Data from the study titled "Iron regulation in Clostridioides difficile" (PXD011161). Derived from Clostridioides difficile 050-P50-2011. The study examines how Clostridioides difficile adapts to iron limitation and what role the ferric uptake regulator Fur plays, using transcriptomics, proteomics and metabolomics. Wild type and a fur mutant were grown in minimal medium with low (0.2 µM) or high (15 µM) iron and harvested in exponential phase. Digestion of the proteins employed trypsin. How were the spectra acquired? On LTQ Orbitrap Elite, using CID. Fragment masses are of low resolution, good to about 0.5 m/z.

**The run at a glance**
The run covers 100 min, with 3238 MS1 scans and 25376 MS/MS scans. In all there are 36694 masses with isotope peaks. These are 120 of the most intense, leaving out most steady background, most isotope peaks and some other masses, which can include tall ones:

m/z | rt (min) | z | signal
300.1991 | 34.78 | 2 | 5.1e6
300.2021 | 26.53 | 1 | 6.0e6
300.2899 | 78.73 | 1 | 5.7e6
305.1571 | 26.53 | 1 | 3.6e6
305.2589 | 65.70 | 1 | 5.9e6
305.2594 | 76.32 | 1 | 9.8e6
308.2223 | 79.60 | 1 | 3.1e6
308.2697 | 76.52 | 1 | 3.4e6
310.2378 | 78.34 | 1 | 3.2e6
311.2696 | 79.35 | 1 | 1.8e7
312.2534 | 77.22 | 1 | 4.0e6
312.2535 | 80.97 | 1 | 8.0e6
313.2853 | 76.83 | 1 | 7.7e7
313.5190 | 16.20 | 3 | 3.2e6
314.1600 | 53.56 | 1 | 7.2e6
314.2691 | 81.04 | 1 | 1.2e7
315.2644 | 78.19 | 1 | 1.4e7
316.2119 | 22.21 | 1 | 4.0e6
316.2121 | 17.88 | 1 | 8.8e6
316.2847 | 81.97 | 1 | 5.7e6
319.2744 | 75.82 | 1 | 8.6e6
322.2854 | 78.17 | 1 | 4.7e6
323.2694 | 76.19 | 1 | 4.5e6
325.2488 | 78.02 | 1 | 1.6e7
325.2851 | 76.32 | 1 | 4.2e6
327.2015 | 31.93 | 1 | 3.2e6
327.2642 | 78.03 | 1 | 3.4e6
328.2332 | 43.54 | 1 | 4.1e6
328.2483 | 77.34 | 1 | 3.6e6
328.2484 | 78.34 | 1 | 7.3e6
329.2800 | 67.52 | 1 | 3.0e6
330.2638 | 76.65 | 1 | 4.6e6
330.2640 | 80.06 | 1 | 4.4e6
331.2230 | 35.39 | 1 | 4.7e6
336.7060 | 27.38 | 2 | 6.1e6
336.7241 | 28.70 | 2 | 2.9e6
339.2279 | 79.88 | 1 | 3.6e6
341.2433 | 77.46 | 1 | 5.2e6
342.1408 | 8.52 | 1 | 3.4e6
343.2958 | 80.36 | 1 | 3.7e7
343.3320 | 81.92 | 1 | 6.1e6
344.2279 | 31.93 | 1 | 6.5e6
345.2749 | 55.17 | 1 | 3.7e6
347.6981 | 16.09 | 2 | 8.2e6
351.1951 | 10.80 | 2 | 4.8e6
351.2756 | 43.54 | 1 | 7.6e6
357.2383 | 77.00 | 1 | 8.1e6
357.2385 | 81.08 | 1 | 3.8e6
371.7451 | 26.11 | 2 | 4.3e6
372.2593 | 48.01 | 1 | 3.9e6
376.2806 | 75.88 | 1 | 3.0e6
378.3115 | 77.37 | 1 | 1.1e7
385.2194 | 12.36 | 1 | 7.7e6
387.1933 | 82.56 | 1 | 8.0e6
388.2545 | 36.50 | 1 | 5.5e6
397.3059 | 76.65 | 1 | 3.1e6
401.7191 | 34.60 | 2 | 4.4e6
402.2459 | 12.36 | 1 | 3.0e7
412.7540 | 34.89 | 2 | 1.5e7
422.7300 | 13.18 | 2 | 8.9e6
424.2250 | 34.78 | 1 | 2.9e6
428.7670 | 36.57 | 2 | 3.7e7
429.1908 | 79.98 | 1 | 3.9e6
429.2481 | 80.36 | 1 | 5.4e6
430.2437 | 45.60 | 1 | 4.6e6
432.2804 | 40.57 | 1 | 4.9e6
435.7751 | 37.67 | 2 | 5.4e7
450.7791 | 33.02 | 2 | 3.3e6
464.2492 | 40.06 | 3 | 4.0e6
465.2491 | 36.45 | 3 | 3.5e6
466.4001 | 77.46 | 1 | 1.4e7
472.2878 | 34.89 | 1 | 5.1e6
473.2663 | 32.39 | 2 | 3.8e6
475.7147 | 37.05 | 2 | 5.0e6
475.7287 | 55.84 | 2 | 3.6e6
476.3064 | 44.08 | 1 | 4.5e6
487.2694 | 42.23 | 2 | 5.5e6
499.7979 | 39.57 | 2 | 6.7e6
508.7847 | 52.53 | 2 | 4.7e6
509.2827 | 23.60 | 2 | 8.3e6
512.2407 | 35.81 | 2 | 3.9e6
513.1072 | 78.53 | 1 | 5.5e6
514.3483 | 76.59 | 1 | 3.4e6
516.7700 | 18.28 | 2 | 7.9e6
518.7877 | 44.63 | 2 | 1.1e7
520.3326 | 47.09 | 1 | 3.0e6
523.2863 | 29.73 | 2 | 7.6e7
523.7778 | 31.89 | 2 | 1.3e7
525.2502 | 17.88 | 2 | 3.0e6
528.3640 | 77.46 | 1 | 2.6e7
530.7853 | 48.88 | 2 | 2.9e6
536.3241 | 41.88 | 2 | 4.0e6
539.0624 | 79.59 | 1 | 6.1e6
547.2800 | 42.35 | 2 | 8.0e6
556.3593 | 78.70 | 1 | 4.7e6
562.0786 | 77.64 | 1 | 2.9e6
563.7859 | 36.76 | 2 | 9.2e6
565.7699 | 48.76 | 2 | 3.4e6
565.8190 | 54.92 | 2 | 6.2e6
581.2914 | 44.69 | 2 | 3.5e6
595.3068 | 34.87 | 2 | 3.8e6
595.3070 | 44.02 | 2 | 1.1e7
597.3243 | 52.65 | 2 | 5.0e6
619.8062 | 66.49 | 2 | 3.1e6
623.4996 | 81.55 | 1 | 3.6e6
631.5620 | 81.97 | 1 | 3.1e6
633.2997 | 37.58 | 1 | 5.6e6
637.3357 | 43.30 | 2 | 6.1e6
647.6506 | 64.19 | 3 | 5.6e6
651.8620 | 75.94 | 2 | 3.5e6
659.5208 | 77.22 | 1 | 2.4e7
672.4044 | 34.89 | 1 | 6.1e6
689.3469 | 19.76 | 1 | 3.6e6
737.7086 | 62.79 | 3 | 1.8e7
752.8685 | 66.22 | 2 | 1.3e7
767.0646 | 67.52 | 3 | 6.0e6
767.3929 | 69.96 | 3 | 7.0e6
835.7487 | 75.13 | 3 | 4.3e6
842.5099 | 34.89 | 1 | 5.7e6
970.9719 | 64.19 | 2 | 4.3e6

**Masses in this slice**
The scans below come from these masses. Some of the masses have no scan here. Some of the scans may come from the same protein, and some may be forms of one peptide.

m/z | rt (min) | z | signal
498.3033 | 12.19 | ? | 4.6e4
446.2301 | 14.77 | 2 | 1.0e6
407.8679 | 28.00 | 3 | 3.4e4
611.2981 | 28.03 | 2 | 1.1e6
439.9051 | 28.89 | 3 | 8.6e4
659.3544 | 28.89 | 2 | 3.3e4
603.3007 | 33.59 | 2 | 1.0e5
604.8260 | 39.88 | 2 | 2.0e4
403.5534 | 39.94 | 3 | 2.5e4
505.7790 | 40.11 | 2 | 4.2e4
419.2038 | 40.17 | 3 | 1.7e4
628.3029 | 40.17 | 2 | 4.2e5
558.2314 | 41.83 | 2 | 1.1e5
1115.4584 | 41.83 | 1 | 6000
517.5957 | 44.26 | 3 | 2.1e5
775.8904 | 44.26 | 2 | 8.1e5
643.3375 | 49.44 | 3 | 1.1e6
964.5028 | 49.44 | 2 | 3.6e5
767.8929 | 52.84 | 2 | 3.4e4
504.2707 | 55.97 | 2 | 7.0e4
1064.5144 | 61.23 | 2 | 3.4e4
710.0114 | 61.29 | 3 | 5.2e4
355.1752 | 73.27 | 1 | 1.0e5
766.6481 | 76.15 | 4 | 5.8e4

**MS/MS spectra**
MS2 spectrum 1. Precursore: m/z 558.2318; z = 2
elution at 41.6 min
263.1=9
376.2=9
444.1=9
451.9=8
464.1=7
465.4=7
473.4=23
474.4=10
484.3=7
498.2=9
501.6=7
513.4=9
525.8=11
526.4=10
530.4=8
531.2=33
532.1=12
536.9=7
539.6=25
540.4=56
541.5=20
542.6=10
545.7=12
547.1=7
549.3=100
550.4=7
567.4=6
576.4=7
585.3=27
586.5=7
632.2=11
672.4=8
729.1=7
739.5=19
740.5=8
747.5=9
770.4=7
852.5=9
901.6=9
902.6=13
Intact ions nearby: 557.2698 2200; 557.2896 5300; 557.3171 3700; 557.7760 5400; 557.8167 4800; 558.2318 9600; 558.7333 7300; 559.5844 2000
Shortlist: {"GLPTDTSDYM[Oxidation]": "90%"}
Peak annotations: 444.1 [y3] | 484.3 [b5] | 531.2 [y4] | 532.1 [y4 iso1] | 549.3 [prec-H2O++] | 567.4 [b6-H2O] | 585.3 [b6] | 632.2 [y5] | 672.4 [b7]

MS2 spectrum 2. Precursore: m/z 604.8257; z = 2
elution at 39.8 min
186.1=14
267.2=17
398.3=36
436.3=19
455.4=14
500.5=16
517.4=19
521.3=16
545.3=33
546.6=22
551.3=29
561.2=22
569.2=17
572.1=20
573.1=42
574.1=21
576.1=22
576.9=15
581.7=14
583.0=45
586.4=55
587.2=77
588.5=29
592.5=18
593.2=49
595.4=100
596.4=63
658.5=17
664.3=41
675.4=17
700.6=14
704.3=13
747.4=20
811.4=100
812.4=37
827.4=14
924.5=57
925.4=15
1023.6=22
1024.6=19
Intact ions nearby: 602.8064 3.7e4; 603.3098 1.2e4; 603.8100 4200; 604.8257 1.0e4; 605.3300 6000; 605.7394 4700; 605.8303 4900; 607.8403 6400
Shortlist: {"GKVIFIDM[Oxidation]NR": "99%"}
Peak annotations: 186.1 [b2] | 267.2 [b3-H2O] | 398.3 [b4] | 436.3 [y3] | 517.4 [a5] | 545.3 [b5] | 551.3 [y4] | 658.5 [b6] | 664.3 [y5] | 811.4 [y6] | 812.4 [y6 iso1] | 924.5 [y7] | 925.4 [y7 iso1] | 1023.6 [y8]

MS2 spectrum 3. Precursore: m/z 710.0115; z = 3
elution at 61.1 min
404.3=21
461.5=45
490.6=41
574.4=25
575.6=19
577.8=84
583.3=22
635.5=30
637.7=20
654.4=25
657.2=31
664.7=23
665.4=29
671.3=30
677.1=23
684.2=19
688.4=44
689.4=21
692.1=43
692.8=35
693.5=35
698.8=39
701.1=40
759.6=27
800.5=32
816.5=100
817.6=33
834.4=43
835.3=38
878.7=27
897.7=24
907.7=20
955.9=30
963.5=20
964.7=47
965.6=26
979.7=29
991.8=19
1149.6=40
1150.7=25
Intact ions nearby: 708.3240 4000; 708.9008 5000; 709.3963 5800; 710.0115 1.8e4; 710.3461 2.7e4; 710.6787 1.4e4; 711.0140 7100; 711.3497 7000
Shortlist: {"SINENLEYGEYGANLGSLGK": "99%"}
Peak annotations: 404.3 [y4] | 461.5 [y5] | 490.6 [y10++] | 574.4 [y6] | 583.3 [y12++] | 654.4 [b6-NH3] | 657.2 [b11++] | 671.3 [b6] | 688.4 [y7] | 689.4 [y7 iso1] | 759.6 [y8] | 800.5 [b7] | 816.5 [y9] | 817.6 [y9 iso1] | 834.4 [b15++] | 897.7 [b17-H2O++] | 907.7 [y17++] | 963.5 [b8] | 964.7 [y18++] | 979.7 [y10] | 991.8 [b19++] | 1149.6 [b10] | 1150.7 [b10 iso1]

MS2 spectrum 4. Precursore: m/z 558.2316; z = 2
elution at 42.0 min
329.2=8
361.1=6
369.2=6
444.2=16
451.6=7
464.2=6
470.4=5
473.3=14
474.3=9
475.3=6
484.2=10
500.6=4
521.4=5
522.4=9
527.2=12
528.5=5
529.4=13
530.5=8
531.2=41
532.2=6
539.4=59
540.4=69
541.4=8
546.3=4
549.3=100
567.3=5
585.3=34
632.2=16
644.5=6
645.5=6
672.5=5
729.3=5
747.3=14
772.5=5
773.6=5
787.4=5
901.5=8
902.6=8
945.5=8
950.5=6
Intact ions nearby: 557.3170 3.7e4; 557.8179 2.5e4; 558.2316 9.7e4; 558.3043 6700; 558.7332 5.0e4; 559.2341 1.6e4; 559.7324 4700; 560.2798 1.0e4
The same precursor as scan 1 and at about the same time. Recurring here: scan 1's b5, b6, b7, y3, y4 and y5.
Shortlist: {"GLPTDTSDYM[Oxidation]": "99%"}
Peak annotations: 329.2 [y2] | 369.2 [b4] | 444.2 [y3] | 484.2 [b5] | 531.2 [y4] | 532.2 [y4 iso1] | 549.3 [prec-H2O++] | 567.3 [b6-H2O] | 585.3 [b6] | 632.2 [y5] | 672.5 [b7] | 729.3 [y6-H2O] | 747.3 [y6] | 787.4 [b8] | 945.5 [y8] | 950.5 [b9]

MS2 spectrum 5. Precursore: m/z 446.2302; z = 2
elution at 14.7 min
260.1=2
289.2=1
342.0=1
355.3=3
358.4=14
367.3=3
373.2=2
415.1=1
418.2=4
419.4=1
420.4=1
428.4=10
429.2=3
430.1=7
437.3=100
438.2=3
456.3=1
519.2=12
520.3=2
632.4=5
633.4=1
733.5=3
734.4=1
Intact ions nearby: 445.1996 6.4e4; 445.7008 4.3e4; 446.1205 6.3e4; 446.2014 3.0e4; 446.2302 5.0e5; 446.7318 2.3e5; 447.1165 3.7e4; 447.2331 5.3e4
Shortlist: {"TGTLTENR": "99%"}
Peak annotations: 289.2 [y2] | 355.3 [b4-H2O] | 358.4 [y6-H2O++] | 367.3 [y6++] | 373.2 [b4] | 418.2 [y3] | 419.4 [y3 iso1] | 437.3 [prec-H2O++] | 519.2 [y4] | 520.3 [y4 iso1] | 632.4 [y5] | 633.4 [y5 iso1] | 733.5 [y6] | 734.4 [y6 iso1]

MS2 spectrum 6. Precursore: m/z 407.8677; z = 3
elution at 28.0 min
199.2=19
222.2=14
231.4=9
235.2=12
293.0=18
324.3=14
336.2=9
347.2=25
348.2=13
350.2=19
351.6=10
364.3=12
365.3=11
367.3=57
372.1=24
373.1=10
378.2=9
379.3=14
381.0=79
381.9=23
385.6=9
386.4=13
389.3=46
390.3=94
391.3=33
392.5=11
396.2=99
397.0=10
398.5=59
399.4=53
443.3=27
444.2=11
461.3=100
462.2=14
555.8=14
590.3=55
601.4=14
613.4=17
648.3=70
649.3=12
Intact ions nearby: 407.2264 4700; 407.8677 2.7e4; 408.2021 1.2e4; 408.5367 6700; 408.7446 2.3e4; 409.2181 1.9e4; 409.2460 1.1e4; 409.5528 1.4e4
Shortlist: {"M[Oxidation]LTGDNINTAR": "90%"}
Peak annotations: 347.2 [y3] | 381.0 [b7++] | 461.3 [y4] | 462.2 [y4 iso1] | 648.3 [b6] | 649.3 [b6 iso1]

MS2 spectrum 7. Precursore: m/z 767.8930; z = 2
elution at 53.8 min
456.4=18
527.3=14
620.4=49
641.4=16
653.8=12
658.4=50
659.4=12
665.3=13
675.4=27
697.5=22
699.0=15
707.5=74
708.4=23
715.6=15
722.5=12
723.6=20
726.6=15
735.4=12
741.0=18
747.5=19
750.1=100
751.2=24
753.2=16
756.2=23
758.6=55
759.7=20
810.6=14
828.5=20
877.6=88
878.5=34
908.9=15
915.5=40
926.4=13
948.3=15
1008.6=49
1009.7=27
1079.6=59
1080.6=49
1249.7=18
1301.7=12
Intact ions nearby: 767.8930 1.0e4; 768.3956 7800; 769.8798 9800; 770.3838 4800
Shortlist: {"ADVGIAMGISGTEVSK": "99%"}
Peak annotations: 456.4 [b5] | 527.3 [b6] | 620.4 [y6] | 641.4 [b7-NH3] | 658.4 [b7] | 659.4 [b7 iso1] | 707.5 [y7] | 708.4 [y7 iso1] | 715.6 [b8] | 723.6 [y15-H2O++] | 758.6 [prec-H2O++] | 828.5 [b9] | 877.6 [y9] | 878.5 [y9 iso1] | 915.5 [b10] | 1008.6 [y10] | 1009.7 [y10 iso1] | 1079.6 [y11] | 1080.6 [y11 iso1] | 1249.7 [y13] | 1301.7 [b14]

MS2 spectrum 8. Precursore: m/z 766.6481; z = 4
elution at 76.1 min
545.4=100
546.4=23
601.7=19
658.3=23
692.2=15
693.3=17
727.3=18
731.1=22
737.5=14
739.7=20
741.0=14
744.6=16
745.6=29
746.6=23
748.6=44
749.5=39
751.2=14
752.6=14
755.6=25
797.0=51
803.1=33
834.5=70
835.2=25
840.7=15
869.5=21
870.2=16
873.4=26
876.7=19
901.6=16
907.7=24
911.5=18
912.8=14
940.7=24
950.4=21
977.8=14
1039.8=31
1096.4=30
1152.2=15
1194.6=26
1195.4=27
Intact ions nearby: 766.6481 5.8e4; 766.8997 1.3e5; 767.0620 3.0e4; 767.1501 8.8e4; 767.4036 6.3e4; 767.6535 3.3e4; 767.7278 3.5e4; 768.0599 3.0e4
Shortlist: {"VVEASYIDTLDDEELKQEIQSISIVAR": "60%"}
Peak annotations: 545.4 [y5] | 546.4 [y5 iso1] | 658.3 [y6] | 727.3 [y7-H2O] | 873.4 [y8] | 1039.8 [b18++] | 1096.4 [b19++] | 1194.6 [b21-H2O++]

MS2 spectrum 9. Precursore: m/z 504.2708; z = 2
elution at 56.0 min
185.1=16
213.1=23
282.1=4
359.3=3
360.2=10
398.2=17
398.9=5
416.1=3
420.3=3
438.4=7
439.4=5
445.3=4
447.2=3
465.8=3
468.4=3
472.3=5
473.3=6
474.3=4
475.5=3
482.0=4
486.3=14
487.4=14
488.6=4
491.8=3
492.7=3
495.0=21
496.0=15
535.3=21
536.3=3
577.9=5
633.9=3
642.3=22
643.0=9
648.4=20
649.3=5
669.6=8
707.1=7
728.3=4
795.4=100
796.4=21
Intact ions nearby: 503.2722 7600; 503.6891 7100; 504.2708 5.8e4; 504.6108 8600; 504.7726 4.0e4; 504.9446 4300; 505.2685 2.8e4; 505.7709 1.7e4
Shortlist: {"VIFIDMNR": "98%"}
Peak annotations: 185.1 [a2] | 213.1 [b2] | 360.2 [b3] | 398.2 [y6++] | 420.3 [y3] | 445.3 [a4] | 473.3 [b4] | 495.0 [prec-H2O++] | 535.3 [y4] | 536.3 [y4 iso1] | 648.4 [y5] | 649.3 [y5 iso1] | 795.4 [y6] | 796.4 [y6 iso1]

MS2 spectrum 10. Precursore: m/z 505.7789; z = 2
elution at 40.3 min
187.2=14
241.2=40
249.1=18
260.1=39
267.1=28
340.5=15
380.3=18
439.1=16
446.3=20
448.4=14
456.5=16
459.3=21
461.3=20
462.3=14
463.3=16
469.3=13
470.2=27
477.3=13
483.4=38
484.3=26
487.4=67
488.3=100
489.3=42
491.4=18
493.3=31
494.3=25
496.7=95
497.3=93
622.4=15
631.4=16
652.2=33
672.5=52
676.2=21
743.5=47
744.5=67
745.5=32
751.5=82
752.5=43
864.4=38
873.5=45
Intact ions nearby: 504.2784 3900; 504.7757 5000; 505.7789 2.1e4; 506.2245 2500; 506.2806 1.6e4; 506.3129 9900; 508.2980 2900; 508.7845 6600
Shortlist: {"HEILEEIK": "99%"}
Peak annotations: 249.1 [b2-H2O] | 260.1 [y2] | 267.1 [b2] | 380.3 [b3] | 493.3 [b4] | 496.7 [prec-H2O++] | 622.4 [b5] | 631.4 [y5] | 744.5 [y6] | 745.5 [y6 iso1] | 751.5 [b6] | 752.5 [b6 iso1] | 864.4 [b7] | 873.5 [y7]

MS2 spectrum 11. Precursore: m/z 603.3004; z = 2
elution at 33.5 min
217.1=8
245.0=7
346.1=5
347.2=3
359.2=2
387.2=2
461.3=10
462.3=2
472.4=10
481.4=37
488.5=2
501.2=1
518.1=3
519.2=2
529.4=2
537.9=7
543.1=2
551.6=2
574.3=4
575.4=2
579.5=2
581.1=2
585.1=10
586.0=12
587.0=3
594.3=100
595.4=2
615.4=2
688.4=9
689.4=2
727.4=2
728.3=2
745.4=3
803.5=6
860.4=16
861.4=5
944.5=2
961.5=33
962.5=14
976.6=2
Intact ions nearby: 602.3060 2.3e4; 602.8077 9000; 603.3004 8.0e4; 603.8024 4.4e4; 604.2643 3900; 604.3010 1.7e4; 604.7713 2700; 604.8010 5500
Shortlist: {"MLTGDNINTAR": "99%"}
Peak annotations: 217.1 [a2] | 245.0 [b2] | 346.1 [b3] | 347.2 [y3] | 461.3 [y4] | 462.3 [y4 iso1] | 472.4 [y9-H2O++] | 481.4 [y9++] | 518.1 [b5] | 537.9 [y10++] | 574.3 [y5] | 575.4 [y5 iso1] | 594.3 [prec-H2O++] | 615.4 [b6-NH3] | 688.4 [y6] | 689.4 [y6 iso1] | 745.4 [b7] | 803.5 [y7] | 860.4 [y8] | 861.4 [y8 iso1] | 961.5 [y9] | 962.5 [y9 iso1]

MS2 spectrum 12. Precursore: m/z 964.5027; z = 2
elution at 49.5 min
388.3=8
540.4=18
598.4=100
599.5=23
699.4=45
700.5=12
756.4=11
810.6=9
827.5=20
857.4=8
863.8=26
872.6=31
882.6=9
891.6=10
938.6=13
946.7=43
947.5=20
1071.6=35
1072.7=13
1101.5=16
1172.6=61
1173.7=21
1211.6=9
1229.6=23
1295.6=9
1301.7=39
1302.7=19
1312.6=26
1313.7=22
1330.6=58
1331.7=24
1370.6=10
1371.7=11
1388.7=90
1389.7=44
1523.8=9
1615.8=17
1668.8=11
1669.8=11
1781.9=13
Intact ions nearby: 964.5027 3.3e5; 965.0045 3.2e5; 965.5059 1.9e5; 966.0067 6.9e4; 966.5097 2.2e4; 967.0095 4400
Shortlist: {"IAQNLSETDEQTPLQIK": "99%"}
Peak annotations: 388.3 [y3] | 540.4 [b5] | 598.4 [y5] | 599.5 [y5 iso1] | 699.4 [y6] | 700.5 [y6 iso1] | 756.4 [b7] | 810.6 [y7-NH3] | 827.5 [y7] | 857.4 [b8] | 872.6 [y15++] | 938.6 [y8-H2O] | 1071.6 [y9] | 1072.7 [y9 iso1] | 1101.5 [b10] | 1172.6 [y10] | 1173.7 [y10 iso1] | 1211.6 [b11-H2O] | 1229.6 [b11] | 1301.7 [y11] | 1302.7 [y11 iso1] | 1312.6 [b12-H2O] | 1313.7 [b12-H2O iso1] | 1330.6 [b12] | 1331.7 [b12 iso1] | 1370.6 [y12-H2O] | 1371.7 [y12-NH3] | 1388.7 [y12] | 1389.7 [y12 iso1] | 1523.8 [b14-NH3] | 1615.8 [y14] | 1668.8 [b15] | 1669.8 [b15 iso1] | 1781.9 [b16]

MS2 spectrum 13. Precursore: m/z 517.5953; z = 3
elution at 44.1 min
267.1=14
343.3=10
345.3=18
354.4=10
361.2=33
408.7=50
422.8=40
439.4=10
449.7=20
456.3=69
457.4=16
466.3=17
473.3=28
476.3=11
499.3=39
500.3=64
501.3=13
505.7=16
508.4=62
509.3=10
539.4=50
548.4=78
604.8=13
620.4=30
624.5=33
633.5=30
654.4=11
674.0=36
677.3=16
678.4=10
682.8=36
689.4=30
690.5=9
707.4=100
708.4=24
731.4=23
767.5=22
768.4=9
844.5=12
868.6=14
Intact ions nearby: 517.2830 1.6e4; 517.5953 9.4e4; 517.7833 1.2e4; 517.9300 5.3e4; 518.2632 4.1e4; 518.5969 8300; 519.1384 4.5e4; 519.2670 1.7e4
Compared with scan 7, this peptide measures about 15.99 Da heavier. Shared peaks include scan 7's b5, y6 and y7. Moved by the same mass: that scan's b8 to 731.4, b9 to 844.5.
Shortlist: {"ADVGIAM[Oxidation]GISGTEVSK": "99%"}
Peak annotations: 343.3 [b4] | 354.4 [y7++] | 422.8 [b9++] | 439.4 [y9++] | 456.3 [b5] | 457.4 [b5 iso1] | 466.3 [b10++] | 548.4 [y11++] | 604.8 [y12++] | 620.4 [y6] | 633.5 [y13++] | 682.8 [y14++] | 707.4 [y7] | 708.4 [y7 iso1] | 731.4 [b8] | 844.5 [b9]

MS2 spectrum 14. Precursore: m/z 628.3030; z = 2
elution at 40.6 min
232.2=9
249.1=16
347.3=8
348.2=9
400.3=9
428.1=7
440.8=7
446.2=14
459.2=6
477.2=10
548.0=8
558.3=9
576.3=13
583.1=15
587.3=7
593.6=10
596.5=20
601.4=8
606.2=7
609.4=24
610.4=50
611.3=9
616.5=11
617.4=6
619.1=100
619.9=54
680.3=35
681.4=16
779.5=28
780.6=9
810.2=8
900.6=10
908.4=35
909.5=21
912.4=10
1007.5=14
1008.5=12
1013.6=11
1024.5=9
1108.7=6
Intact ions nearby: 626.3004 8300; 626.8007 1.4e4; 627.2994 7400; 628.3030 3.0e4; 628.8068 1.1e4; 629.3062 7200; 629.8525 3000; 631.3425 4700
Shortlist: {"M[Oxidation]TVEVAYVDGR": "99%"}
Peak annotations: 232.2 [y2] | 249.1 [b2] | 347.3 [y3] | 348.2 [b3] | 428.1 [y4-H2O] | 446.2 [y4] | 459.2 [b4-H2O] | 477.2 [b4] | 558.3 [b5-H2O] | 576.3 [b5] | 609.4 [y5] | 619.1 [prec-H2O++] | 680.3 [y6] | 681.4 [y6 iso1] | 779.5 [y7] | 780.6 [y7 iso1] | 810.2 [b7] | 908.4 [y8] | 909.5 [y8 iso1] | 1007.5 [y9] | 1024.5 [b9] | 1108.7 [y10]

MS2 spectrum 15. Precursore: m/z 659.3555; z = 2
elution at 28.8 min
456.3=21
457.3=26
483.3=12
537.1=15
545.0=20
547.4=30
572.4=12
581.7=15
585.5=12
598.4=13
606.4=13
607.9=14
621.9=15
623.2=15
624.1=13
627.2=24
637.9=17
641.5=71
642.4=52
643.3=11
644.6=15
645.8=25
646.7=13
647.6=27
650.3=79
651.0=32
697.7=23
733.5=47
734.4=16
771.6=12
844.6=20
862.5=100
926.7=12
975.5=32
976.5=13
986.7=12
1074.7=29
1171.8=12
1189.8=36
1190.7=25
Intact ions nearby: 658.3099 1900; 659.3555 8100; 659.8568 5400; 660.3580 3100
Shortlist: {"KDVIESVNTANK": "99%"}
Peak annotations: 456.3 [b4] | 547.4 [y5] | 585.5 [b5] | 650.3 [prec-H2O++] | 733.5 [y7] | 734.4 [y7 iso1] | 771.6 [b7] | 862.5 [y8] | 975.5 [y9] | 976.5 [y9 iso1] | 986.7 [b9] | 1074.7 [y10] | 1189.8 [y11] | 1190.7 [y11 iso1]

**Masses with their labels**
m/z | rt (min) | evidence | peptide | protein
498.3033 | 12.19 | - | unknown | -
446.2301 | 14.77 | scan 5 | TGTLTENR | P-type Ca(2+) transporter (A0A069A961)
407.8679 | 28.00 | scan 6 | M[Oxidation]LTGDNINTAR | P-type Ca(2+) transporter (A0A069A961)
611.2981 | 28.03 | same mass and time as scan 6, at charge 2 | M[Oxidation]LTGDNINTAR | P-type Ca(2+) transporter (A0A069A961)
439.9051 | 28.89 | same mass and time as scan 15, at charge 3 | KDVIESVNTANK | P-type Ca(2+) transporter (A0A069A961)
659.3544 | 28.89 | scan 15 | KDVIESVNTANK | P-type Ca(2+) transporter (A0A069A961)
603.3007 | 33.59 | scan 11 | MLTGDNINTAR | P-type Ca(2+) transporter (A0A069A961)
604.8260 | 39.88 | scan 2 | GKVIFIDM[Oxidation]NR | Membrane protein (Q18BE5)
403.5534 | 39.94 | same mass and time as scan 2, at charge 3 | GKVIFIDM[Oxidation]NR | Membrane protein (Q18BE5)
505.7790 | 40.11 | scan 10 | HEILEEIK | P-type Ca(2+) transporter (A0A069A961)
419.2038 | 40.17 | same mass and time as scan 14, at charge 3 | M[Oxidation]TVEVAYVDGR | P-type Ca(2+) transporter (A0A069A961)
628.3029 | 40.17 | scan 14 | M[Oxidation]TVEVAYVDGR | P-type Ca(2+) transporter (A0A069A961)
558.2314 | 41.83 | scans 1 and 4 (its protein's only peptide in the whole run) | GLPTDTSDYM[Oxidation] | Membrane protein (A0AAX3H1P0) (rests on one peptide)
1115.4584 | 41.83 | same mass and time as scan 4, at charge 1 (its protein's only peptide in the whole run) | GLPTDTSDYM[Oxidation] | Membrane protein (A0AAX3H1P0) (rests on one peptide)
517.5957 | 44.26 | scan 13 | ADVGIAM[Oxidation]GISGTEVSK | P-type Ca(2+) transporter (A0A069A961)
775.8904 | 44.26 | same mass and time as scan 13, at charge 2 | ADVGIAM[Oxidation]GISGTEVSK | P-type Ca(2+) transporter (A0A069A961)
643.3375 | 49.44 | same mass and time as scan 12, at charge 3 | IAQNLSETDEQTPLQIK | P-type Ca(2+) transporter (A0A069A961)
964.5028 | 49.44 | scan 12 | IAQNLSETDEQTPLQIK | P-type Ca(2+) transporter (A0A069A961)
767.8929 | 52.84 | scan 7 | ADVGIAMGISGTEVSK | P-type Ca(2+) transporter (A0A069A961)
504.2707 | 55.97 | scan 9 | VIFIDMNR | Membrane protein (Q18BE5)
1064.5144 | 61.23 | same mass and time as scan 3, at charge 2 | SINENLEYGEYGANLGSLGK | Membrane protein (Q18BE5)
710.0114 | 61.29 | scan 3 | SINENLEYGEYGANLGSLGK | Membrane protein (Q18BE5)
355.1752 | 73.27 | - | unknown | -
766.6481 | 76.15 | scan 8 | VVEASYIDTLDDEELKQEIQSISIVAR (uncertain) | P-type Ca(2+) transporter (A0A069A961), if the peptide is right

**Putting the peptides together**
- Scans 2, 3 and 9: 3 peptides of Membrane protein (CD630_12840, Q18BE5). These scans cover residues 29-38 and 126-145 of its 723 residues.
- Scans 5, 6, 7, 10, 11, 12, 13, 14 and 15: 7 peptides of P-type Ca(2+) transporter (BN1095_260025, A0A069A961). These scans cover residues 243-259, 370-388, 505-512, 568-579, 586-596 and 673-688 of its 923 residues. Scan 8 may belong here too.